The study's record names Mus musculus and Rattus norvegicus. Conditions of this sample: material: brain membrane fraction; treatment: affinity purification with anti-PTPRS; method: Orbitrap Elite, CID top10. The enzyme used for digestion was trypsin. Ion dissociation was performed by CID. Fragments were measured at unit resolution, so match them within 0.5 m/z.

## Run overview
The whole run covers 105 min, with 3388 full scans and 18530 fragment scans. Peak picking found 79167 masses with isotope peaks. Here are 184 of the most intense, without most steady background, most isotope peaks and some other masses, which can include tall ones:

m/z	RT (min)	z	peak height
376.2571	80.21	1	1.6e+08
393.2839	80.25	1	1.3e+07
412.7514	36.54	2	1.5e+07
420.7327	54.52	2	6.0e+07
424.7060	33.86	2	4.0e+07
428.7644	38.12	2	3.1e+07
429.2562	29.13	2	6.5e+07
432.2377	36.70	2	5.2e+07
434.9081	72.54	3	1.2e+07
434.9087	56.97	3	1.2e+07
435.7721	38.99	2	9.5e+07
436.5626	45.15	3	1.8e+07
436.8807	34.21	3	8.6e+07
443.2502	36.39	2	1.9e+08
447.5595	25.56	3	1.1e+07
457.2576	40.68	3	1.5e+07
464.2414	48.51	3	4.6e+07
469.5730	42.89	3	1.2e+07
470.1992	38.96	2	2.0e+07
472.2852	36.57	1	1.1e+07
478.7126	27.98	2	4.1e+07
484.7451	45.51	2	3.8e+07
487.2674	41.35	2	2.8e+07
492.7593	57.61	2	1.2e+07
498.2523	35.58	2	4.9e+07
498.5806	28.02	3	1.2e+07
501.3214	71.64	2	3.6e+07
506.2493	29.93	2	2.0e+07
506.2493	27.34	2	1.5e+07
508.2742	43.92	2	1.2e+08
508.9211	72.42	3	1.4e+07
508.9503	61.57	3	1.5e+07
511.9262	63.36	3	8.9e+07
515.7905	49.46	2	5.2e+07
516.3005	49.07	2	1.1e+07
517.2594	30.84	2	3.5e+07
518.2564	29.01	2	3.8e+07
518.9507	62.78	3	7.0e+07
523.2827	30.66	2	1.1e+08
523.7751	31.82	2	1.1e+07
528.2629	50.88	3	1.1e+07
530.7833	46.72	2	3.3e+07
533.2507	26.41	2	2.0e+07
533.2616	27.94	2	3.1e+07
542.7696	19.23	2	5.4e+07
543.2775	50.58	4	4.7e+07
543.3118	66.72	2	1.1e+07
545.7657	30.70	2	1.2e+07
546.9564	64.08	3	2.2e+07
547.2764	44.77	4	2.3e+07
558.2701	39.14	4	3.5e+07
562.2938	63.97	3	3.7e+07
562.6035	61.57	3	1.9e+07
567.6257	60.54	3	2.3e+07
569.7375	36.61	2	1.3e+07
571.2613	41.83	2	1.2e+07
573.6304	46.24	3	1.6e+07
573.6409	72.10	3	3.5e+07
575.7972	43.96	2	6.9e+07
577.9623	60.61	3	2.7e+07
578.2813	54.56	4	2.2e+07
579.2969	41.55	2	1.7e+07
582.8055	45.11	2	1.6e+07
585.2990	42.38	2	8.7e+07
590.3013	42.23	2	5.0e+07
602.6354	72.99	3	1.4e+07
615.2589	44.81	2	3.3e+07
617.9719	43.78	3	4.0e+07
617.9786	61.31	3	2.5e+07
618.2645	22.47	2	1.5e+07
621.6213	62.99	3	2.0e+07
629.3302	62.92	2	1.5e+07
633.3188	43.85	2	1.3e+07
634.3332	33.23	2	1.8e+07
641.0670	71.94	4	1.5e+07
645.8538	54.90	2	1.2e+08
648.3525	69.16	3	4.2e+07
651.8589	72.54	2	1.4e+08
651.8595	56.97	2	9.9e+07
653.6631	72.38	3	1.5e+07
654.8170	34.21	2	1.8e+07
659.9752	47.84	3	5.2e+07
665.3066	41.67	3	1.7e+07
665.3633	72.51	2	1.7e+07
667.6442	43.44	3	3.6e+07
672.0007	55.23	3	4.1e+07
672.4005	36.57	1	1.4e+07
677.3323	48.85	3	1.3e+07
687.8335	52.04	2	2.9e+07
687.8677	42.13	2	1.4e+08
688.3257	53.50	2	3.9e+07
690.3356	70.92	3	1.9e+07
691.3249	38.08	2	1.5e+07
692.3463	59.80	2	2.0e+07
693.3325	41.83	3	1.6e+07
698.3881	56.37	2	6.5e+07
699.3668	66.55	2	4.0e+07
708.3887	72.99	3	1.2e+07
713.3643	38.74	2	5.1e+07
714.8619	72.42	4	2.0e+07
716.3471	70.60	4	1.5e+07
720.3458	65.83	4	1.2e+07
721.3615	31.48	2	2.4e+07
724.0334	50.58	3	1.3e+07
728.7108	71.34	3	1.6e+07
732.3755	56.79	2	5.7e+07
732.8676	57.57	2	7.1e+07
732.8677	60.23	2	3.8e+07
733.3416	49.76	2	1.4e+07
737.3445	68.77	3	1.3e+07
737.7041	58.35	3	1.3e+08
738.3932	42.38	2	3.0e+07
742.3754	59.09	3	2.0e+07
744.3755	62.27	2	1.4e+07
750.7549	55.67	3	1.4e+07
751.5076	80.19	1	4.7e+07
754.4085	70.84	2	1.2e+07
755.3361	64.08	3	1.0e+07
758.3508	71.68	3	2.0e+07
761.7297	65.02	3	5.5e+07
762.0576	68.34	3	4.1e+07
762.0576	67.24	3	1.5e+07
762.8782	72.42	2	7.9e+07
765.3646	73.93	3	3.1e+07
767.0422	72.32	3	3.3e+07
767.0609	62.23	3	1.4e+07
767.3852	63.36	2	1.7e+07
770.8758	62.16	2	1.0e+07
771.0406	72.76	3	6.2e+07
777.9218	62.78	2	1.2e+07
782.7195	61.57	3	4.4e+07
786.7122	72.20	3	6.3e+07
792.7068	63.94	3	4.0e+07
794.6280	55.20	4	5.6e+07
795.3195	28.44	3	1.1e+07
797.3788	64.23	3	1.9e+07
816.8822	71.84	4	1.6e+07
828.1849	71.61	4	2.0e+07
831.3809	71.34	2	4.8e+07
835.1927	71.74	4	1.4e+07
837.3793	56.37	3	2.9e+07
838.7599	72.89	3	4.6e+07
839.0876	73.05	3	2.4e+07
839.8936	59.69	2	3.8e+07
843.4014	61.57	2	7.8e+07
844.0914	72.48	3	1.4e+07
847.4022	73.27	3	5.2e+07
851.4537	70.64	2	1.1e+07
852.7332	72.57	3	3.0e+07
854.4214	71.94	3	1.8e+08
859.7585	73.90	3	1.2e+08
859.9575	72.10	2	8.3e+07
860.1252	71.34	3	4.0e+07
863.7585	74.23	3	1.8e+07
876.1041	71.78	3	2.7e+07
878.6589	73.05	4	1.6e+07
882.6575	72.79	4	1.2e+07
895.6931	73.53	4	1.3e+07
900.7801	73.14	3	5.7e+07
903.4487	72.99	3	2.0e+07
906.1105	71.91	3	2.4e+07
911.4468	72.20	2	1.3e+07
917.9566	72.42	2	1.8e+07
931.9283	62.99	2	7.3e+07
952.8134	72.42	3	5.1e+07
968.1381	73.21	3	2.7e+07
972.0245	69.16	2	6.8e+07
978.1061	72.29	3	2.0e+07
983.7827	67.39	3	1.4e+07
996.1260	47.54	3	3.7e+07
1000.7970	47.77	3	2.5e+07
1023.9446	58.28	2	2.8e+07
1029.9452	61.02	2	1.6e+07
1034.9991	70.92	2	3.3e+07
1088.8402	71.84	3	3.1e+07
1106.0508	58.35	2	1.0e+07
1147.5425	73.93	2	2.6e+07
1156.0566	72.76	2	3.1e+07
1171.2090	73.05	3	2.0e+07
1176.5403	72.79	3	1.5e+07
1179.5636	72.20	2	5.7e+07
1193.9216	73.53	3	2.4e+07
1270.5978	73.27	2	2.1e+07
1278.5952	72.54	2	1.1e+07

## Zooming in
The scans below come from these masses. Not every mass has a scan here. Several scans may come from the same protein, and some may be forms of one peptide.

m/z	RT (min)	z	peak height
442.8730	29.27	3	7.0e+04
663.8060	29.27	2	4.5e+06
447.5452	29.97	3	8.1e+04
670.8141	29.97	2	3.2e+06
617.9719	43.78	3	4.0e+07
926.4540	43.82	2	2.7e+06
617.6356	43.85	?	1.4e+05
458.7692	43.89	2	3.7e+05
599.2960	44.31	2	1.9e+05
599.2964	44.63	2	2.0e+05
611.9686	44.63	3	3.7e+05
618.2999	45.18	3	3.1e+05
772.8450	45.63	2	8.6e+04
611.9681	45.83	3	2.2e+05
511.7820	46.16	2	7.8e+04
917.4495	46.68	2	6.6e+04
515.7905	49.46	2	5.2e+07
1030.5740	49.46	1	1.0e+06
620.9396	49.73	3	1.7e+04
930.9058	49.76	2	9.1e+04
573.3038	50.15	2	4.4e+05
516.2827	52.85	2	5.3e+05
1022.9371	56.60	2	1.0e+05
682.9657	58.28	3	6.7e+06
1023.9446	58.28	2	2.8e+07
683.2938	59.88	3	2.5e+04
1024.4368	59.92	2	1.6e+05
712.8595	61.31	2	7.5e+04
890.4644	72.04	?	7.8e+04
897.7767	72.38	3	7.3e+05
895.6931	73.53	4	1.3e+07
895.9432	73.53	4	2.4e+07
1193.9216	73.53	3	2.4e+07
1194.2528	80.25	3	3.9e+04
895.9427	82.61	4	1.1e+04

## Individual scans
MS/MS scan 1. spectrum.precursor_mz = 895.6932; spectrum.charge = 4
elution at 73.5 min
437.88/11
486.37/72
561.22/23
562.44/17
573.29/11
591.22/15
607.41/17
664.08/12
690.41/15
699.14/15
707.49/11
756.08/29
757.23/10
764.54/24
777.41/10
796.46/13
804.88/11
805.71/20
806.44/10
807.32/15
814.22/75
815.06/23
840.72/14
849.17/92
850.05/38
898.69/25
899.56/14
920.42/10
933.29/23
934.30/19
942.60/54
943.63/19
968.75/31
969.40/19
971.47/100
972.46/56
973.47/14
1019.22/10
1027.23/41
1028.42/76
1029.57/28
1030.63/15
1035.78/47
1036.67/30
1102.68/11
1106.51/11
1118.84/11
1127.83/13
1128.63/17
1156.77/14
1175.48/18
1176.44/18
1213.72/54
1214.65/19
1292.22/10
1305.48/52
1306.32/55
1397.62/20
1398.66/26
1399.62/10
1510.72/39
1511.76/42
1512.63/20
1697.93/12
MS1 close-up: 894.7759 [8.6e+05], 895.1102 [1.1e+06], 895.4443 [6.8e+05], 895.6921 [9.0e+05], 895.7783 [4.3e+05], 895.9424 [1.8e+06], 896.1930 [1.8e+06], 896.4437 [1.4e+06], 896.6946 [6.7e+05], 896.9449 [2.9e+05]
Assigned peaks: 971.47 [y9], 849.17 [y17^2+ or b15^2+], 1028.42 [y10], 814.22 [y16^2+], 486.37 [y9^2+], 972.46 [y9 13C], 1213.72 [y12], 942.60 [y19^2+], 1305.48 [b25^2+], 1035.78 [y20^2+], 1027.23 [b19^2+], 968.75 [b18-H2O^2+], 1029.57 [y10 13C], 764.54 [y15^2+], 561.22 [y5], 1397.62 [b13], 1214.65 [y12 13C], 607.41 [y12^2+], 690.41 [y6], 591.22 [b6], 1156.77 [y22^2+ or y11], 1127.83 [b21^2+], 1697.93 [y17], 664.08 [y13^2+], 573.29 [b6-H2O], 437.88 [y8^2+], 707.49 [y14^2+], 777.41 [y7]
Call: YSIGGLSPNSEYEIWVSAVNSIGQGPPSESVVTR - confident

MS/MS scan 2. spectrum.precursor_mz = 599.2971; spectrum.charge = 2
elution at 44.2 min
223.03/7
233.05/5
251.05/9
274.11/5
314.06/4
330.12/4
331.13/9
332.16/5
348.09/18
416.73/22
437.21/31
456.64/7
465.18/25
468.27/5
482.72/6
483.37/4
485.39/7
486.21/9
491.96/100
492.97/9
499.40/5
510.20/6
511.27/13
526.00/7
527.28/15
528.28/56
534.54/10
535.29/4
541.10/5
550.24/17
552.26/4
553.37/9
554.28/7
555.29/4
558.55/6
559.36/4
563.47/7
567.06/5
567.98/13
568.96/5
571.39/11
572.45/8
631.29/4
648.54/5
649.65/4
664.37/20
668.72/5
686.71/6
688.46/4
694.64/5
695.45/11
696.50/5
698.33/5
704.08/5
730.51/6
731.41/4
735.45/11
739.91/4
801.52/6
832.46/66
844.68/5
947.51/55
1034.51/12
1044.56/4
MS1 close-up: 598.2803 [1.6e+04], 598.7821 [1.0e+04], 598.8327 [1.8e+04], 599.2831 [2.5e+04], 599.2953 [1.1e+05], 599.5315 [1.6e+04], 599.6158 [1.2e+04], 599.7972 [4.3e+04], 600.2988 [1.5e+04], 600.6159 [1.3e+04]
Assigned peaks: 832.46 [y7], 947.51 [y8], 437.21 [y3], 416.73 [y7^2+], 664.37 [y5], 348.09 [b3-H2O], 550.24 [y4], 1034.51 [y9], 735.45 [y6], 251.05 [b2], 223.03 [a2], 274.11 [y2], 233.05 [b2-H2O], 631.29 [b6-NH3]
Call: YSS[+27.9949]PANLYVR - probable

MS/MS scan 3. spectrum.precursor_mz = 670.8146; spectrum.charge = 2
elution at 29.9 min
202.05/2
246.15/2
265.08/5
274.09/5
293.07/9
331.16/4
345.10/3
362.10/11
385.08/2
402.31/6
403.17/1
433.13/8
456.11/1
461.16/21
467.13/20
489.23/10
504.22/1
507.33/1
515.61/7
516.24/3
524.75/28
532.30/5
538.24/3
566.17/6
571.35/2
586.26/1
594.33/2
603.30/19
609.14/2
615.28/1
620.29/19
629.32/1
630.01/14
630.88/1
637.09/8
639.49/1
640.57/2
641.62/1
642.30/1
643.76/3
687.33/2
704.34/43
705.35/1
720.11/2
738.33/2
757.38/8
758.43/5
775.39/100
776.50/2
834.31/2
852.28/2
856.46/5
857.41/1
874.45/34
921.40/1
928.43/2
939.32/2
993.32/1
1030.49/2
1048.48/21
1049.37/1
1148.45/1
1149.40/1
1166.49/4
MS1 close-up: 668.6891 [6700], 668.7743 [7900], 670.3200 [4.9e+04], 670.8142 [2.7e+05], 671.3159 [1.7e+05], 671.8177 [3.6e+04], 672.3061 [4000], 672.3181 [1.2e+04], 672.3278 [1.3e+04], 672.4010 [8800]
Assigned peaks: 775.39 [y8], 704.34 [y7], 874.45 [y9], 524.75 [y10^2+], 1048.48 [y10], 467.13 [b3], 603.30 [y6], 489.23 [y5], 293.07 [b2], 757.38 [y8-H2O], 637.09 [b5], 402.31 [y4], 566.17 [b4], 265.08 [a2], 274.09 [y2], 856.46 [y9-H2O], 331.16 [y3], 1166.49 [b11], 538.24 [a4], 687.33 [y7-NH3], 776.50 [y8 13C], 403.17 [y4 13C], 705.35 [y7 13C]
Call: YEC[+71.0371]VATNSAGVR - probable

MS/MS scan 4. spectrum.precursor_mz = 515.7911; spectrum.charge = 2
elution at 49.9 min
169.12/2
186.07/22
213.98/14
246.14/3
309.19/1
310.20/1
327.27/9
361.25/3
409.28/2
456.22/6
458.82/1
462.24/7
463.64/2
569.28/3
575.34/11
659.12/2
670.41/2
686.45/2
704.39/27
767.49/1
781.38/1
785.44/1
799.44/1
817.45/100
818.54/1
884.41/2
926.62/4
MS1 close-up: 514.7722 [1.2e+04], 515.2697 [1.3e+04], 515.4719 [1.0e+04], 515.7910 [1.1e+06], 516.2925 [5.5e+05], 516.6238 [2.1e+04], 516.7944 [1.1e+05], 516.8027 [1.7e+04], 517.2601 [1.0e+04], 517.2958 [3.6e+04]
Assigned peaks: 817.45 [y7], 704.39 [y6], 186.07 [a2], 213.98 [b2], 575.34 [y5], 327.27 [b3], 462.24 [y4], 456.22 [b4], 361.25 [y3], 569.28 [b5], 246.14 [y2], 670.41 [b6], 818.54 [y7 13C], 309.19 [b3-H2O], 799.44 [y7-H2O]
Call: NVLELTDVK - confident

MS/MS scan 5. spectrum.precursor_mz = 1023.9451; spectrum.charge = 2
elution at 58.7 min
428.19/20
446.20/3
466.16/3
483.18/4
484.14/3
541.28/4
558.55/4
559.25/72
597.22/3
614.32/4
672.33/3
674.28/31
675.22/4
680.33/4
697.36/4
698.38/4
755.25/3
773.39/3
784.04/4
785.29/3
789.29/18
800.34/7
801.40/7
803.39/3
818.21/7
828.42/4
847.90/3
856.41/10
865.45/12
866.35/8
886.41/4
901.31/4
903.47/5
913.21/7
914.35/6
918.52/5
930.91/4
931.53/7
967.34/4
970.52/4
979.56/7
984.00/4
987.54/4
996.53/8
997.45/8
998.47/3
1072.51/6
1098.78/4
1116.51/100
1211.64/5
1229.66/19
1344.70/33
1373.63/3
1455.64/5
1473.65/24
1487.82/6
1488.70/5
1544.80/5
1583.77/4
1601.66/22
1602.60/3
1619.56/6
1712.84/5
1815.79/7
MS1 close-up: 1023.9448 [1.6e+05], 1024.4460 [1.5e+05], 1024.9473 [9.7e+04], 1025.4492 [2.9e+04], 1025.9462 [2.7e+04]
Assigned peaks: 1116.51 [y10], 559.25 [y5], 1344.70 [y12], 674.28 [y6], 1473.65 [y13], 1601.66 [y15], 428.19 [y4], 1229.66 [y11], 789.29 [y7], 865.45 [y16^2+], 856.41 [y16-H2O^2+], 997.45 [y9-H2O], 800.34 [b7-H2O], 1815.79 [b16], 818.21 [b7], 1619.56 [b14], 1455.64 [y13-H2O], 1211.64 [y11-H2O], 903.47 [a8], 541.28 [y5-H2O], 930.91 [y17^2+], 1583.77 [y15-H2O], 901.31 [y8-NH3], 446.20 [b3], 1373.63 [b12]
Call: WMQGAEDLTPEDDMPVGR - confident

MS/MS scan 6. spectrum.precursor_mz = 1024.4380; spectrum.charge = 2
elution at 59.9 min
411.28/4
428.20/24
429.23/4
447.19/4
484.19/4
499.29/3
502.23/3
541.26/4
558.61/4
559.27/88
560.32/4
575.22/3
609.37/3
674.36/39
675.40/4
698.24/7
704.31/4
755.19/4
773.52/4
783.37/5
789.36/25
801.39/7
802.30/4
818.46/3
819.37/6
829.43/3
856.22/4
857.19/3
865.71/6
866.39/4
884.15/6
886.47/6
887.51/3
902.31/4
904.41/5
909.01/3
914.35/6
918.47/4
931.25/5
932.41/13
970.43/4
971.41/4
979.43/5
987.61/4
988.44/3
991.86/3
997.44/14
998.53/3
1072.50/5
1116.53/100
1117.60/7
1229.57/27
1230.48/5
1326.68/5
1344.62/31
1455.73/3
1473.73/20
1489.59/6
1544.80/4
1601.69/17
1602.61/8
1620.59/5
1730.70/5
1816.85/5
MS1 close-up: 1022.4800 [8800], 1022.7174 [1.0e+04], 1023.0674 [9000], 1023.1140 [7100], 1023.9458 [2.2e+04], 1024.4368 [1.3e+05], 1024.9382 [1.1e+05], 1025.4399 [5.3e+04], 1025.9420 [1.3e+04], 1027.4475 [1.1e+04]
Compared with scan 5, the neutral mass is about 0.99 Da heavier. Recurring here: scan 5's y5, y6, y7, y10, y11, y12, y13 and y15.
Assigned peaks: 1116.53 [y10], 559.27 [y5], 674.36 [y6], 1344.62 [y12], 1229.57 [y11], 789.36 [y7], 428.20 [y4], 1473.73 [y13], 1601.69 [y15], 997.44 [y9-H2O], 932.41 [b8], 1117.60 [y10 13C], 819.37 [b7], 1489.59 [b13], 914.35 [b8-H2O], 1730.70 [y16], 1230.48 [y11 13C], 904.41 [a8], 1816.85 [b16], 1620.59 [b14], 1326.68 [y12-H2O], 560.32 [y5 13C], 541.26 [y5-H2O], 447.19 [b3], 918.47 [y8], 1544.80 [y14], 704.31 [b6], 675.40 [y6 13C], 411.28 [y4-NH3], 1455.73 [y13-H2O], 575.22 [b5]
Call: WMQ[+0.9840]GAEDLTPEDDMPVGR - confident

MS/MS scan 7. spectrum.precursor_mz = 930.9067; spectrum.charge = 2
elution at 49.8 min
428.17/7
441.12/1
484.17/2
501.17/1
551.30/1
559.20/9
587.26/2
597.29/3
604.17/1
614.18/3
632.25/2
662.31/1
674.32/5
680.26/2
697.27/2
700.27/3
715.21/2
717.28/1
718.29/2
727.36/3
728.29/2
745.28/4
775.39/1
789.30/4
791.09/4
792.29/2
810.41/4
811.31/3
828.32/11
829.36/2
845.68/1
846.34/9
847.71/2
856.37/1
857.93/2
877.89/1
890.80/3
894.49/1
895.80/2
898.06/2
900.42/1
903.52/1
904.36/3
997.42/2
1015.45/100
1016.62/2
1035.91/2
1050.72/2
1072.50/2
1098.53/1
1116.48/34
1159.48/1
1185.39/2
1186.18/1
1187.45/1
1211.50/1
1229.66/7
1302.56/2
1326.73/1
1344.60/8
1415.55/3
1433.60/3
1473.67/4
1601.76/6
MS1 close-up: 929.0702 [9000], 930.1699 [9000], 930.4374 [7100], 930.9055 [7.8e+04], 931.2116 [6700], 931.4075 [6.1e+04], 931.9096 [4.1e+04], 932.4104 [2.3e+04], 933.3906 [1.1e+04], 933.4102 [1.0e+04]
Compared with scan 5, this peptide measures about 186.08 Da lighter. Recurring here: that scan's y4, y5, y6, y7, y10, y11, y12 and y13. Shifted by that mass: scan 5's b7 to 632.25 (b6 here), b12 to 1187.45 (b11 here), b14 to 1433.60 (b13 here).
Assigned peaks: 1015.45 [y9], 1116.48 [y10], 828.32 [b8-H2O], 846.34 [b8], 559.20 [y5], 1344.60 [y12], 428.17 [y4], 1229.66 [y11], 674.32 [y6], 745.28 [b7], 789.30 [y7], 1473.67 [y13], 1433.60 [b13], 1415.55 [b13-H2O], 614.18 [b6-H2O], 727.36 [b7-H2O], 632.25 [b6], 1016.62 [y9 13C], 1072.50 [b10], 1187.45 [b11]
Call: MQGAEDLTPEDDMPVGR - confident

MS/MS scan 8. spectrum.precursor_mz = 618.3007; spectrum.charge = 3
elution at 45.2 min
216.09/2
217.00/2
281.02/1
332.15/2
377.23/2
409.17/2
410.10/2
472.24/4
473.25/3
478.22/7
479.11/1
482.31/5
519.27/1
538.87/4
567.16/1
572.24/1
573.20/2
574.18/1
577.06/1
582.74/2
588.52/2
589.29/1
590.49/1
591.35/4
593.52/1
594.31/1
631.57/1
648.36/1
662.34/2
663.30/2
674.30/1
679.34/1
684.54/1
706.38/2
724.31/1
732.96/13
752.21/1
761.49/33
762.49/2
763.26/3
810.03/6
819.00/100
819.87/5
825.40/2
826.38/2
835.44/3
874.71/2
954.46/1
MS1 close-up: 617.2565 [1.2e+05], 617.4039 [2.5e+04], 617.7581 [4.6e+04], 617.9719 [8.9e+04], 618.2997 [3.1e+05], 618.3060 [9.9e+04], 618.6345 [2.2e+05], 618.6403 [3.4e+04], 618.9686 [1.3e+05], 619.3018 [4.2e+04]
Assigned peaks: 819.00 [y14^2+], 761.49 [y13^2+], 732.96 [y12^2+], 478.22 [y4], 810.03 [y14-H2O^2+], 482.31 [y8^2+], 591.35 [y5], 538.87 [y9^2+], 835.44 [y7], 217.00 [b2], 706.38 [y6], 479.11 [y4 13C]
Call: SQ[+0.9840]DGPYQIKEDITTTR - probable

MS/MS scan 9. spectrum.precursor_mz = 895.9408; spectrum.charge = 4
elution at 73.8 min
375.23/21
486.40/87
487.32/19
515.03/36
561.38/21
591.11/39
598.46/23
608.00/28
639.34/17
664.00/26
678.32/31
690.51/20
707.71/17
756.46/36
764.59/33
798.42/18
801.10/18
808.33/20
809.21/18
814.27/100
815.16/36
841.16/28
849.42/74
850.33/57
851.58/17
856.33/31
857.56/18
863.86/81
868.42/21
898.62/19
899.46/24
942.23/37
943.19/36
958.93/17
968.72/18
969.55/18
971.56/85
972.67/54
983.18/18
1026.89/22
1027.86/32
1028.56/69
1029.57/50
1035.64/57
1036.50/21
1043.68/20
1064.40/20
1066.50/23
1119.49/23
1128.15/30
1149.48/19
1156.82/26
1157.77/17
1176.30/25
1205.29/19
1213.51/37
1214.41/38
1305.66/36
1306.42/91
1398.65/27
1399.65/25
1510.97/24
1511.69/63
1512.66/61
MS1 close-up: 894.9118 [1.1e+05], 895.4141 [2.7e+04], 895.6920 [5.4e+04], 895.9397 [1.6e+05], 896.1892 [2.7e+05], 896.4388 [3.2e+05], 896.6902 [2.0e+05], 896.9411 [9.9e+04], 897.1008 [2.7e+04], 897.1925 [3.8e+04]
Relative to scan 1, this peptide measures about 0.99 Da heavier. Recurring here: that scan's y6, y9, y9^2+, y10, y12, y13^2+, y15^2+ and y20^2+.
Assigned peaks: 486.40 [y9^2+], 971.56 [y9], 849.42 [y17^2+], 1028.56 [y10], 1511.69 [b14], 1512.66 [b14 13C], 1035.64 [y20^2+], 972.67 [y9 13C], 1029.57 [y10 13C], 1213.51 [y12], 942.23 [b17^2+ or y19^2+], 515.03 [y10^2+], 1305.66 [b25^2+], 764.59 [y15^2+], 1027.86 [b19^2+], 678.32 [b7], 1128.15 [b21^2+], 1398.65 [b13], 1156.82 [y22^2+], 664.00 [y13^2+], 1399.65 [b13 13C], 1510.97 [b29^2+], 375.23 [y3], 561.38 [y5], 690.51 [y6]
Call: YSIGGLSPN[+0.9840]SEYEIWVSAVNSIGQGPPSESVVTR - likely; else YSIGGLSPNSEYEIWVSAVN[+0.9840]SIGQGPPSESVVTR - unlikely

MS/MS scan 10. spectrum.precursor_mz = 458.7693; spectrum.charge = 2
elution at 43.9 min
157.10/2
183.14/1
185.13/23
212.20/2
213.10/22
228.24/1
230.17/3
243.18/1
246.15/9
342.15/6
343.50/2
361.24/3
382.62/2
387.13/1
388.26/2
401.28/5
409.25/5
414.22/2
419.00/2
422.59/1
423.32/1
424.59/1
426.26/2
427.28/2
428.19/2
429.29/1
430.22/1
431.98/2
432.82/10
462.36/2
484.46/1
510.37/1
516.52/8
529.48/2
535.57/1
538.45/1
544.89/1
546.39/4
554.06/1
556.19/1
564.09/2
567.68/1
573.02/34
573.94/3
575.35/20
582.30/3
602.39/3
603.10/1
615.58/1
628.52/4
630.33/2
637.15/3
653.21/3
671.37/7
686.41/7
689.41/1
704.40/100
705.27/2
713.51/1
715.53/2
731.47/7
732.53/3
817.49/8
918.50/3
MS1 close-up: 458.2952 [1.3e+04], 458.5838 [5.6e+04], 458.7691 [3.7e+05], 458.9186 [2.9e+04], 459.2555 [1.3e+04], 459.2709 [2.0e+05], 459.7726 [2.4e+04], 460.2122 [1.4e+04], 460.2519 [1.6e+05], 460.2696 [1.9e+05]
Against scan 4, the neutral mass is about 114.04 Da lighter. Shared peaks include scan 4's y2, y3, y5, y6 and y7. Shifted by that mass: that scan's b3 to 213.10 (b2 here), b4 to 342.15 (b3 here).
Assigned peaks: 704.40 [y6], 185.13 [a2], 213.10 [b2], 575.35 [y5], 246.15 [y2], 817.49 [y7], 671.37 [b6], 686.41 [y6-H2O], 342.15 [b3], 409.25 [y7^2+], 361.24 [y3], 427.28 [a4], 705.27 [y6 13C]
Call: VLELTDVK - confident

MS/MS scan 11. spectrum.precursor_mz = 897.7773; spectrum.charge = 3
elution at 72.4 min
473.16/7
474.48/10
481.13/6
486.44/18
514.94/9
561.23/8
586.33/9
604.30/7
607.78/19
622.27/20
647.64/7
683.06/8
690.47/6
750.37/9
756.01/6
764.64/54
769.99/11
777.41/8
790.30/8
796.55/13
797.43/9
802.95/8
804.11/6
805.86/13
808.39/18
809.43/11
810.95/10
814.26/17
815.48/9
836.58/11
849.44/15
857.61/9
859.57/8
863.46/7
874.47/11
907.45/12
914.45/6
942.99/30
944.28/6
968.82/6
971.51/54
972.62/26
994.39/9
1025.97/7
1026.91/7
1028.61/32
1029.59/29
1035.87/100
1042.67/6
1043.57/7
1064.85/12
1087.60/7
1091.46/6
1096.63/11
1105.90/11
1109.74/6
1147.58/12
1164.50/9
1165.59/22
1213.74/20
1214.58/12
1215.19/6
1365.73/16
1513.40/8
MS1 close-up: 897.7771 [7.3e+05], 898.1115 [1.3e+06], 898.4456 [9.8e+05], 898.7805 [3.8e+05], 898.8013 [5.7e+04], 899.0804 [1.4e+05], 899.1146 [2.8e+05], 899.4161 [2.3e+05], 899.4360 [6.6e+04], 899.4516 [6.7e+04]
Compared with scan 1, this peptide measures about 888.43 Da lighter. Recurring here: that scan's y9^2+, y10, y12, y12^2+, y15^2+, y16^2+, y19^2+ and y20^2+.
Assigned peaks: 1035.87 [y20^2+], 971.51 [y9], 764.64 [y15^2+], 1028.61 [y10], 942.99 [y19^2+], 972.62 [y9 13C], 1213.74 [y12], 622.27 [b5], 607.78 [y12^2+], 808.39 [b6], 486.44 [y9^2+], 814.26 [y16^2+], 1365.73 [b12], 849.44 [y17^2+], 907.45 [b7], 1214.58 [y12 13C], 1147.58 [y22-H2O^2+ or b10-NH3], 809.43 [b6 13C], 874.47 [y8], 474.48 [y4], 514.94 [y10^2+], 994.39 [b8], 1164.50 [b10], 790.30 [b6-H2O], 777.41 [y7], 561.23 [y5], 604.30 [b5-H2O], 690.47 [y6], 1109.74 [b21^2+]
Call: SEYEIWVSAVNSIGQGPPSESVVTR - confident

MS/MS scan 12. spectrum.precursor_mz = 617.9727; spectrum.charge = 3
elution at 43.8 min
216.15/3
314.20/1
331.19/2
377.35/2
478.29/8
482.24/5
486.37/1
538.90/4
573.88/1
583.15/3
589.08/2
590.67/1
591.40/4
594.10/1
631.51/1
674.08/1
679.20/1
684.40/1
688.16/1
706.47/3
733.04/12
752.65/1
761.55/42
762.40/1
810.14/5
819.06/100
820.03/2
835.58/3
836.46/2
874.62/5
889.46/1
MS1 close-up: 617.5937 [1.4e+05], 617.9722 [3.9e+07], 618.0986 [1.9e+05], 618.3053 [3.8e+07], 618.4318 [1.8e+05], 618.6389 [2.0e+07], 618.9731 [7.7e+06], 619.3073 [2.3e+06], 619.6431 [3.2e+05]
Relative to scan 8, the neutral mass is about 0.98 Da lighter. The peaks in common include that scan's y5, y6, y7, y8^2+, y9^2+, y12^2+, y13^2+ and y14^2+.
Assigned peaks: 819.06 [y14^2+], 761.55 [y13^2+], 733.04 [y12^2+], 478.29 [y4], 810.14 [y14-H2O^2+], 482.24 [y8^2+], 538.90 [y9^2+], 591.40 [y5], 835.58 [y7], 706.47 [y6], 216.15 [b2], 331.19 [b3], 836.46 [y7 13C], 889.46 [b8]
Call: SQDGPYQIKEDITTTR - confident

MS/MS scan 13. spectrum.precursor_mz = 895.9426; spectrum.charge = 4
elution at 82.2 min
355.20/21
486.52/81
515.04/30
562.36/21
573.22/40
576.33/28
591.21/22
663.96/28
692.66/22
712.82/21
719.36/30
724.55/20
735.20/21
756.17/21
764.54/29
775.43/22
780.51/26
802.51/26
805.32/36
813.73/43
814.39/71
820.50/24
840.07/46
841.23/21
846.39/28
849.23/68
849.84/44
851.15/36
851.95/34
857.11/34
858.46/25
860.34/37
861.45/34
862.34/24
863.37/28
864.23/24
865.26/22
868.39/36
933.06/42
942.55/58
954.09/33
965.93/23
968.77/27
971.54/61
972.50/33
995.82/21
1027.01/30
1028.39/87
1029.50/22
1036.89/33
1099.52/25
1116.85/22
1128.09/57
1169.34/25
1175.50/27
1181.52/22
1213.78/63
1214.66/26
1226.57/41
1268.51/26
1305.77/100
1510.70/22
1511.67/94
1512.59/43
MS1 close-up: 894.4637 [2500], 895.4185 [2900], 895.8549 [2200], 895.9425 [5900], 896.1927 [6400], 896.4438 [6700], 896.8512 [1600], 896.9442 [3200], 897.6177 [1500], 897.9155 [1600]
Assigned peaks: 1028.39 [y10], 486.52 [y9^2+], 1213.78 [y12], 971.54 [y9], 849.84 [y17^2+], 933.06 [b17-H2O^2+], 972.50 [y9 13C], 1027.01 [b19^2+], 515.04 [y10^2+], 764.54 [y15^2+], 663.96 [y13^2+], 968.77 [b18-H2O^2+], 1214.66 [y12 13C], 1268.51 [b12], 1029.50 [y10 13C], 591.21 [b6], 775.43 [b8]
Call: YSIGGLSPNSEYEIWVSAVNSIGQGPPSESVVTR as its M+1 isotope - possible; else YSIGGLSPNSEYEIWVSAVN[+0.9840]SIGQGPPSESVVTR - unlikely

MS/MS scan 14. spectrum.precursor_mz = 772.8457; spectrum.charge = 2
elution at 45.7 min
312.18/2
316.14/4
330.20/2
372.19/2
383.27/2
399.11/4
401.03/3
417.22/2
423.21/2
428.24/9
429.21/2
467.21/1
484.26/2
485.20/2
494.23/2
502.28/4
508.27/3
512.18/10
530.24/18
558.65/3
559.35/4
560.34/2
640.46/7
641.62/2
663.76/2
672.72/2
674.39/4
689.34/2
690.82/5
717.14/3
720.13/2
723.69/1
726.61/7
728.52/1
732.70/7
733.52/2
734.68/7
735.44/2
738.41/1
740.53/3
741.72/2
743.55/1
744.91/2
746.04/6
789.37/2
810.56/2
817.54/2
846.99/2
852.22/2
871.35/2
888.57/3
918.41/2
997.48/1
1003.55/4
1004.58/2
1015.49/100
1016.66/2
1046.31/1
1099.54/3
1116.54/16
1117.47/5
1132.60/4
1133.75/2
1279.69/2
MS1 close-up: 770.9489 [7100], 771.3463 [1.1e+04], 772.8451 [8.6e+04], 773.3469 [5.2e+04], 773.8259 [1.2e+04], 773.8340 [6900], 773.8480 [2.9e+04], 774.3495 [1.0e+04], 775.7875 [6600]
Relative to scan 7, this peptide measures about 316.12 Da lighter. Shared peaks include that scan's y4, y5, y6, y7, y9 and y10. Shifted by that mass: scan 7's b6 to 316.14 (b3 here), b8 to 530.24 (b5 here), b11 to 871.35 (b8 here), b13 to 1117.47 (b10 here).
Assigned peaks: 1015.49 [y9], 530.24 [b5], 1116.54 [y10], 512.18 [b5-H2O], 428.24 [y4], 1117.47 [b10], 502.28 [a5], 559.35 [y5], 316.14 [b3], 674.39 [y6], 508.27 [y9^2+], 789.37 [y7], 918.41 [y8], 871.35 [b8], 1016.66 [y9 13C], 560.34 [y5 13C]
Call: AEDLTPEDDMPVGR - confident

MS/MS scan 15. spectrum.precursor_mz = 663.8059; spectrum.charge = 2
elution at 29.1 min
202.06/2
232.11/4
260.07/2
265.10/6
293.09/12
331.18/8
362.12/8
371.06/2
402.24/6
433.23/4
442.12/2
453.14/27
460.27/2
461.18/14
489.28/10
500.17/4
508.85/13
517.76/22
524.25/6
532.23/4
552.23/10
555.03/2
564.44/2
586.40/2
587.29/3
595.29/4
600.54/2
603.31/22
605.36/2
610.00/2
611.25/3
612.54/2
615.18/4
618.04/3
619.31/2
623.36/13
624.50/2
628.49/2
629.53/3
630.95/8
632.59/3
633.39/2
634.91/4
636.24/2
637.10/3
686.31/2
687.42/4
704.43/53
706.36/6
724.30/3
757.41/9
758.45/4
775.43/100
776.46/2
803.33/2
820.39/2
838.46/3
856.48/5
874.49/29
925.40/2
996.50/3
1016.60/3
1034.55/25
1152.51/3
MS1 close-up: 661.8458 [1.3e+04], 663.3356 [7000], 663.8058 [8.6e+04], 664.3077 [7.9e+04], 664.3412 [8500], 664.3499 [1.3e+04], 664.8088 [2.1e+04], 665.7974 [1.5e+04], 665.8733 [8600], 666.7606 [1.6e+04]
Compared with scan 3, the neutral mass is about 14.02 Da lighter. Recurring here: scan 3's b2, y3, y4, y5, y6, y7, y8 and y9. Moved by the same mass: that scan's b3 to 453.14, b4 to 552.23, b5 to 623.36, b11 to 1152.51, y10 to 1034.55.
Assigned peaks: 775.43 [y8], 704.43 [y7], 874.49 [y9], 453.14 [b3], 1034.55 [y10], 603.31 [y6], 517.76 [y10^2+], 508.85 [y10-H2O^2+], 623.36 [b5], 293.09 [b2], 489.28 [y5], 552.23 [b4], 757.41 [y8-H2O], 331.18 [y3], 265.10 [a2], 524.25 [a4], 402.24 [y4], 706.36 [b6-H2O], 856.48 [y9-H2O], 595.29 [a5], 687.42 [y7-NH3], 1152.51 [b11], 838.46 [b7], 996.50 [b9], 1016.60 [y10-H2O], 724.30 [b6], 776.46 [y8 13C], 605.36 [b5-H2O], 624.50 [b5 13C], 925.40 [b8]
Call: YEC[+57.0215]VATNSAGVR - confident

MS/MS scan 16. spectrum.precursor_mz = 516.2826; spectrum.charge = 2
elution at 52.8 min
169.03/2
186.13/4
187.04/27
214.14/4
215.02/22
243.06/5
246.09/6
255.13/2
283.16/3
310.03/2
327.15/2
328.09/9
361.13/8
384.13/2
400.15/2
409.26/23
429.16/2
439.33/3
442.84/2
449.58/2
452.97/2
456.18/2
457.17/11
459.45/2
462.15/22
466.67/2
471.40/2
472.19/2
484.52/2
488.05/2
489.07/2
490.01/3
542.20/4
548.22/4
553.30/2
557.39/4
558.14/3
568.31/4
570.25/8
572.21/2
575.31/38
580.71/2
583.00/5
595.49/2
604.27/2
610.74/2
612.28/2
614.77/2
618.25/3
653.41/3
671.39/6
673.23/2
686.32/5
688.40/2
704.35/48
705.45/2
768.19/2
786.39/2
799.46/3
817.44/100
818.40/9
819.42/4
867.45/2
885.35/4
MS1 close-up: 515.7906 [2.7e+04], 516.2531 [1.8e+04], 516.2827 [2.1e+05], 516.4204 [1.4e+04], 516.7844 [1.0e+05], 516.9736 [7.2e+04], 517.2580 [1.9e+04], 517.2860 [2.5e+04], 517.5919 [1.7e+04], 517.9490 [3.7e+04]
Relative to scan 4, this peptide measures about 0.98 Da heavier. Shared peaks include scan 4's y2, y3, y4, y5, y6 and y7.
Assigned peaks: 817.44 [y7], 704.35 [y6], 575.31 [y5], 187.04 [a2], 409.26 [y7^2+], 462.15 [y4], 215.02 [b2], 457.17 [b4], 818.40 [y7 13C], 328.09 [b3], 361.13 [y3], 570.25 [b5], 246.09 [y2], 671.39 [b6], 686.32 [y6-H2O], 885.35 [b8], 653.41 [b6-H2O], 799.46 [y7-H2O], 786.39 [b7], 705.45 [y6 13C], 429.16 [a4]
Call: N[+0.9840]VLELTDVK - confident

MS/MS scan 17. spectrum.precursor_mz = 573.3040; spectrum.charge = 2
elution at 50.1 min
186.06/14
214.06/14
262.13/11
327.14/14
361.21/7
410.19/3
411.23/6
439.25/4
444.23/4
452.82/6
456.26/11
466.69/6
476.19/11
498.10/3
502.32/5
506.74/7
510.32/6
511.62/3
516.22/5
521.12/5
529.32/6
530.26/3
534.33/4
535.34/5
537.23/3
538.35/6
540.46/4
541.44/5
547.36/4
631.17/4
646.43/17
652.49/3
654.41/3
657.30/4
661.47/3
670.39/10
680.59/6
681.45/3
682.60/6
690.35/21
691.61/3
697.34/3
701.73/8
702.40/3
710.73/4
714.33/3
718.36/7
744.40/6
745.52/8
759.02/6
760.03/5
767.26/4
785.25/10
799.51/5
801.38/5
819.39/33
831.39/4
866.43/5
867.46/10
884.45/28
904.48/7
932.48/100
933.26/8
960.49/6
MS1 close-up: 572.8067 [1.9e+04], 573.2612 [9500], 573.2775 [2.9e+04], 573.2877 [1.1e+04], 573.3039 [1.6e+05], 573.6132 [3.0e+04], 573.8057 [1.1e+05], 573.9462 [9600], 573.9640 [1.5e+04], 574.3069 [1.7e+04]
Relative to scan 4, the neutral mass is about 115.03 Da heavier. Shared peaks include that scan's b2, b3, b4 and b6. Moved by the same mass: scan 4's y2 to 361.21 (y3 here), y3 to 476.19 (y4 here), y5 to 690.35 (y6 here), y6 to 819.39 (y7 here), y7 to 932.48 (y8 here).
Assigned peaks: 932.48 [y8], 819.39 [y7], 884.45 [b8], 690.35 [y6], 327.14 [b3], 214.06 [b2], 186.06 [a2], 476.19 [y4], 456.26 [b4], 262.13 [y2], 670.39 [b6], 785.25 [b7], 867.46 [b8-NH3], 361.21 [y3], 866.43 [b8-H2O], 801.38 [y7-H2O], 439.25 [b4-NH3]
Call: NVLELTDVKD - confident

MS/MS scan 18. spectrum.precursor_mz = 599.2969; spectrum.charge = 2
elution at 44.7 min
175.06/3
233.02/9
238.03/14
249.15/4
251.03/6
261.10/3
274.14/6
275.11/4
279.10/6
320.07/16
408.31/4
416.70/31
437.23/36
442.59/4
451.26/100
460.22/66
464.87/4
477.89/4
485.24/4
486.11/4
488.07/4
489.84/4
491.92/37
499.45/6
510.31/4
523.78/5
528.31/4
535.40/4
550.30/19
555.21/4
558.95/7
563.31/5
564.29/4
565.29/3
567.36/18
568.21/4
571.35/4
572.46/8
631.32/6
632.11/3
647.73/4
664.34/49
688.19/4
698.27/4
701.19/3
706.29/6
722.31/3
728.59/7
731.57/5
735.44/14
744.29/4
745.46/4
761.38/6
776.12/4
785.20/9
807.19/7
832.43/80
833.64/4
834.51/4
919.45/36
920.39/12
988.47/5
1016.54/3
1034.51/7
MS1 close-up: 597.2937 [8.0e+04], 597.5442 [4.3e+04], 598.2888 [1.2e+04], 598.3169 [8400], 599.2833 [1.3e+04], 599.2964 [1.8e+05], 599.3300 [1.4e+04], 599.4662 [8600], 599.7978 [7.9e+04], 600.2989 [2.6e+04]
Same precursor as scan 2. A modification may sit on another residue here, which would move the fragments between the two sites. Recurring here: scan 2's y2, y3, y4, y5, y6, y7, y7^2+ and y9.
Assigned peaks: 451.26 [y8-H2O^2+], 832.43 [y7], 460.22 [y8^2+], 664.34 [y5], 919.45 [y8], 437.23 [y3], 416.70 [y7^2+], 550.30 [y4], 735.44 [y6], 920.39 [y8 13C], 1034.51 [y9], 274.14 [y2], 279.10 [b2], 761.38 [b7], 251.03 [a2], 744.29 [b7-NH3], 175.06 [y1], 261.10 [b2-H2O], 1016.54 [y9-H2O]
Call: YS[+27.9949]SPANLYVR - probable

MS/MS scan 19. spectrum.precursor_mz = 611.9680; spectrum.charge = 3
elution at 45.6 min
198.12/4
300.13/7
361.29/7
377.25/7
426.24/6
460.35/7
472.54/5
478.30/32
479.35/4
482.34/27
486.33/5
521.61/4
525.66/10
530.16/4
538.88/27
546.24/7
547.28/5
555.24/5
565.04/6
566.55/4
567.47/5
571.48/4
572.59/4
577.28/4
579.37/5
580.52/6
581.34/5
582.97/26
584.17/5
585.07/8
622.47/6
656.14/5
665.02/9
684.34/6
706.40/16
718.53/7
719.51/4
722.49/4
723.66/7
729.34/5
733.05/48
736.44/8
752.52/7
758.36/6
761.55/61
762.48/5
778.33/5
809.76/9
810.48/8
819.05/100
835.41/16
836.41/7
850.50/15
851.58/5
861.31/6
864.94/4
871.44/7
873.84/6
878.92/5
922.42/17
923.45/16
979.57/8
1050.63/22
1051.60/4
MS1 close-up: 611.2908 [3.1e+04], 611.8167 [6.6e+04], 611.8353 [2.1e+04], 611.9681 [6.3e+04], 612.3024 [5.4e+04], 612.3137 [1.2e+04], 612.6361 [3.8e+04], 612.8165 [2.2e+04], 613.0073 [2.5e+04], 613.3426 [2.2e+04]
Compared with scan 12, this peptide measures about 18.01 Da lighter. Shared peaks include scan 12's y4, y6, y7, y8^2+, y9^2+, y12^2+, y13^2+ and y14^2+. Shifted by that mass: scan 12's b2 to 198.12, b8 to 871.44.
Assigned peaks: 819.05 [y14^2+], 761.55 [y13^2+], 733.05 [y12^2+], 478.30 [y4], 482.34 [y8^2+], 538.88 [y9^2+], 835.41 [y7], 706.40 [y6], 871.44 [b8], 836.41 [y7 13C], 377.25 [y3], 460.35 [y4-H2O], 622.47 [b11^2+], 684.34 [y11^2+], 565.04 [b10^2+], 758.36 [b7], 729.34 [b13^2+], 198.12 [b2], 479.35 [y4 13C]
Call: S[-18.0106]QDGPYQIKEDITTTR - likely; else SQD[-18.0106]GPYQIKEDITTTR - unlikely

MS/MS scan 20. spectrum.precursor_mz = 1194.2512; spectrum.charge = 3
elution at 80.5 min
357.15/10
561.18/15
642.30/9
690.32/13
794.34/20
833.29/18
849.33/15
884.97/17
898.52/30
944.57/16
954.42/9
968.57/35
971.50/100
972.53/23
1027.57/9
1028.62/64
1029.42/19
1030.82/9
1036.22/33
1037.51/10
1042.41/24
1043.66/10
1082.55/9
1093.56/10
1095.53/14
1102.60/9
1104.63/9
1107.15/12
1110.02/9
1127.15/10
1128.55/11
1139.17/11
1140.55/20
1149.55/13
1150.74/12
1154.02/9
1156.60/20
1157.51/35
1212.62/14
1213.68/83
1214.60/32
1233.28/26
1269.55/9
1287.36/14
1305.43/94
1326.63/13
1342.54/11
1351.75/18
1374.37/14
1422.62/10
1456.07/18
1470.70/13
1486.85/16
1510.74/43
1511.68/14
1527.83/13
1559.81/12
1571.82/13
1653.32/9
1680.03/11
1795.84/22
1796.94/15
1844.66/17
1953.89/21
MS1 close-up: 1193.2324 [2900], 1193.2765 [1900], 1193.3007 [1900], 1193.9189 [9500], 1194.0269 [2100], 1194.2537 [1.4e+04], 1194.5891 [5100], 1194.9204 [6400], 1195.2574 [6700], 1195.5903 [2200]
Compared with scan 1, this peptide measures about 0.99 Da heavier. The peaks in common include that scan's b19^2+, b25^2+, y5, y6, y9, y10 and y12.
Assigned peaks: 971.50 [y9], 1305.43 [b25^2+], 1213.68 [y12], 1028.62 [y10], 1510.74 [b29^2+], 1214.60 [y12 13C], 972.53 [y9 13C], 1156.60 [y11], 1486.85 [y28-H2O^2+], 849.33 [y17^2+ or b15^2+], 561.18 [y5], 690.32 [y6], 1326.63 [y13], 1571.82 [y30-H2O^2+], 1527.83 [y15], 1269.55 [b12], 1653.32 [b32^2+], 1027.57 [b19^2+], 954.42 [y9-NH3]
Call: YSIGGLSPN[+0.9840]SEYEIWVSAVNSIGQGPPSESVVTR - possible; else YSIGGLSPNSEYEIWVSAVN[+0.9840]SIGQGPPSESVVTR - unlikely

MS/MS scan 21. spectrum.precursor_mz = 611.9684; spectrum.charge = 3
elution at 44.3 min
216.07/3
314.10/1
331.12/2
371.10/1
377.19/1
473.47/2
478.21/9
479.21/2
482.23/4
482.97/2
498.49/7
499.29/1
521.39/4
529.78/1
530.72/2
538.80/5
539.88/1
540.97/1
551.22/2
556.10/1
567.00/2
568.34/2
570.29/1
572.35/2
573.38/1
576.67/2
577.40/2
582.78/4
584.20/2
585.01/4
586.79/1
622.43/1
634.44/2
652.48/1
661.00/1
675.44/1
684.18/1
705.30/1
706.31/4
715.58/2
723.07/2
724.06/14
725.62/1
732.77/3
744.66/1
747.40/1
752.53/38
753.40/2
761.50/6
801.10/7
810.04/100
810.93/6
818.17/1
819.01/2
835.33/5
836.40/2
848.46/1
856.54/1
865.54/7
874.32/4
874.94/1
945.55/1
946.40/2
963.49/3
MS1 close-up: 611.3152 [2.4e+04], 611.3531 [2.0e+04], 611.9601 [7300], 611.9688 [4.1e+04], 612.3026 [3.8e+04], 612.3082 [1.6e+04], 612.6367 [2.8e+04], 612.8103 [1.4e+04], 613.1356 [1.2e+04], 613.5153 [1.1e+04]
Assigned peaks: nothing assigned
Call: unidentified

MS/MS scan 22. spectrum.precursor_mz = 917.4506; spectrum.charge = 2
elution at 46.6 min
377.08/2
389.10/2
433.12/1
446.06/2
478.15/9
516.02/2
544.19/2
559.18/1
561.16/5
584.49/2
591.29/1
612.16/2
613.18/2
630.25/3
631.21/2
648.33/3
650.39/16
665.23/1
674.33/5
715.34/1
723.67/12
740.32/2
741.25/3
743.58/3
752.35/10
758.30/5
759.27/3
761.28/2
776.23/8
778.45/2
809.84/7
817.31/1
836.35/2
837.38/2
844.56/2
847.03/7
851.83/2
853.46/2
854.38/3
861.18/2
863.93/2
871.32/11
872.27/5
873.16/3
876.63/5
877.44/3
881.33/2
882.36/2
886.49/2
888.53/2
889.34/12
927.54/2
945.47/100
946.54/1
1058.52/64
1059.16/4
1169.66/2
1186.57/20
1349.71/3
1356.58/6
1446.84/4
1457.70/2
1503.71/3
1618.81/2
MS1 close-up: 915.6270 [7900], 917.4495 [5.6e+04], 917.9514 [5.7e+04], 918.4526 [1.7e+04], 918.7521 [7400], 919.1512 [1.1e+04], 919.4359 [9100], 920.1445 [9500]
Assigned peaks: 945.47 [y8], 1058.52 [y9], 1186.57 [y10], 723.67 [y12^2+], 889.34 [b8], 871.32 [b8-H2O], 752.35 [y13^2+], 478.15 [y4], 776.23 [b7], 809.84 [y14^2+], 1356.58 [b12], 758.30 [b7-H2O], 1446.84 [y12], 630.25 [b6-H2O], 1503.71 [y13], 648.33 [b6], 1349.71 [y11], 1169.66 [y10-NH3], 1618.81 [y14], 377.08 [y3], 591.29 [y5], 946.54 [y8 13C], 817.31 [y7]
Call: SQDGPYQIKED[-18.0106]ITTTR - possible; else SQDGPYQIKE[-18.0106]DITTTR - unlikely

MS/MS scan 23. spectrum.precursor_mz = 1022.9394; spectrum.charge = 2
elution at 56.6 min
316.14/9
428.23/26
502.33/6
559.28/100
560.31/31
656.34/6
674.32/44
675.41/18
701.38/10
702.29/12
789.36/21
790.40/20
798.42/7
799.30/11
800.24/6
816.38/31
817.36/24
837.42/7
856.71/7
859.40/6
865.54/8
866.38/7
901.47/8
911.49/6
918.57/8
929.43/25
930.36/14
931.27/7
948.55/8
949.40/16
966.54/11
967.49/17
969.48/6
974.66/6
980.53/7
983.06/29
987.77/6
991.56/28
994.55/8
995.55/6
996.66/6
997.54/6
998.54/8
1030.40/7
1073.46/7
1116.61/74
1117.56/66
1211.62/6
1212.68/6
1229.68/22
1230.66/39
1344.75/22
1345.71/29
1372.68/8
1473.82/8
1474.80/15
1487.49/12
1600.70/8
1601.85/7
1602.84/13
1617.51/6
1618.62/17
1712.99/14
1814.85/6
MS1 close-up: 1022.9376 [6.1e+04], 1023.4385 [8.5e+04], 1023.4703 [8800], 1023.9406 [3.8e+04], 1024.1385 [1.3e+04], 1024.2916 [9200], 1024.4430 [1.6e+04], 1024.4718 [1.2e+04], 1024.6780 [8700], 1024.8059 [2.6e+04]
Assigned peaks: nothing assigned
Call: no confident match

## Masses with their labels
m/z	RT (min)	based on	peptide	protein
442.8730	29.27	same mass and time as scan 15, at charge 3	YEC[+57.0215]VATNSAGVR	Ptprs
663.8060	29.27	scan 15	YEC[+57.0215]VATNSAGVR	Ptprs
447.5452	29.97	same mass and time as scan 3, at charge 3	YEC[+71.0371]VATNSAGVR	Ptprs
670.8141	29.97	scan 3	YEC[+71.0371]VATNSAGVR	Ptprs
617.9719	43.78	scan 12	SQDGPYQIKEDITTTR	Ptprs
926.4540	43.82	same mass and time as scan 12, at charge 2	SQDGPYQIKEDITTTR	Ptprs
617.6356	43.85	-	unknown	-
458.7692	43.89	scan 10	VLELTDVK	Ptprs
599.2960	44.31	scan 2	YSS[+27.9949]PANLYVR	Ptprs
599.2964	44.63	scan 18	YS[+27.9949]SPANLYVR	Ptprs
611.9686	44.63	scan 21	unknown	-
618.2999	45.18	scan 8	SQ[+0.9840]DGPYQIKEDITTTR	Ptprs
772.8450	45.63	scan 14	AEDLTPEDDMPVGR	Ptprs
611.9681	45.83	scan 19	S[-18.0106]QDGPYQIKEDITTTR (site uncertain)	Ptprs
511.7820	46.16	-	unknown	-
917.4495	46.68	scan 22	SQDGPYQIKED[-18.0106]ITTTR (site uncertain)	Ptprs
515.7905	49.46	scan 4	NVLELTDVK	Ptprs
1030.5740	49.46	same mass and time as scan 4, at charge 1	NVLELTDVK	Ptprs
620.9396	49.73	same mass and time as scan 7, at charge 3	MQGAEDLTPEDDMPVGR	Ptprs
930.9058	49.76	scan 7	MQGAEDLTPEDDMPVGR	Ptprs
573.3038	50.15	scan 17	NVLELTDVKD	Ptprs
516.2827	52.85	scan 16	N[+0.9840]VLELTDVK	Ptprs
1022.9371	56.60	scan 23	unknown	-
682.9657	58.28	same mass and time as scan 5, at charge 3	WMQGAEDLTPEDDMPVGR	Ptprs
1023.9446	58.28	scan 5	WMQGAEDLTPEDDMPVGR	Ptprs
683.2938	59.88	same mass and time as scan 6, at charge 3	WMQ[+0.9840]GAEDLTPEDDMPVGR	Ptprs
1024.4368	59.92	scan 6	WMQ[+0.9840]GAEDLTPEDDMPVGR	Ptprs
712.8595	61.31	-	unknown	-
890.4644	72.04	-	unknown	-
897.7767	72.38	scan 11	SEYEIWVSAVNSIGQGPPSESVVTR	Ptprs
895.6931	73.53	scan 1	YSIGGLSPNSEYEIWVSAVNSIGQGPPSESVVTR	Ptprs
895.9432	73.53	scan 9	YSIGGLSPN[+0.9840]SEYEIWVSAVNSIGQGPPSESVVTR (site uncertain)	Ptprs
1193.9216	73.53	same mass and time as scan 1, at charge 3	YSIGGLSPNSEYEIWVSAVNSIGQGPPSESVVTR	Ptprs
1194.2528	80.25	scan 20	YSIGGLSPN[+0.9840]SEYEIWVSAVNSIGQGPPSESVVTR (uncertain)	Ptprs, if the peptide is right
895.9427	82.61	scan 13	YSIGGLSPNSEYEIWVSAVNSIGQGPPSESVVTR as its M+1 isotope (uncertain)	Ptprs, if the peptide is right

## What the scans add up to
- Scans 1, 2, 3, 4, 5, 6, 7, 8, 9, 10, 11, 12, 14, 15, 16, 17, 18, 19 and 22: 11 peptides of Receptor-type tyrosine-protein phosphatase S (Ptprs, B0V2N1, Mus musculus). These scans cover residues 205-226, 265-292 and 358-407 of its 1907 residues. Scans 13 and 20 may belong here too.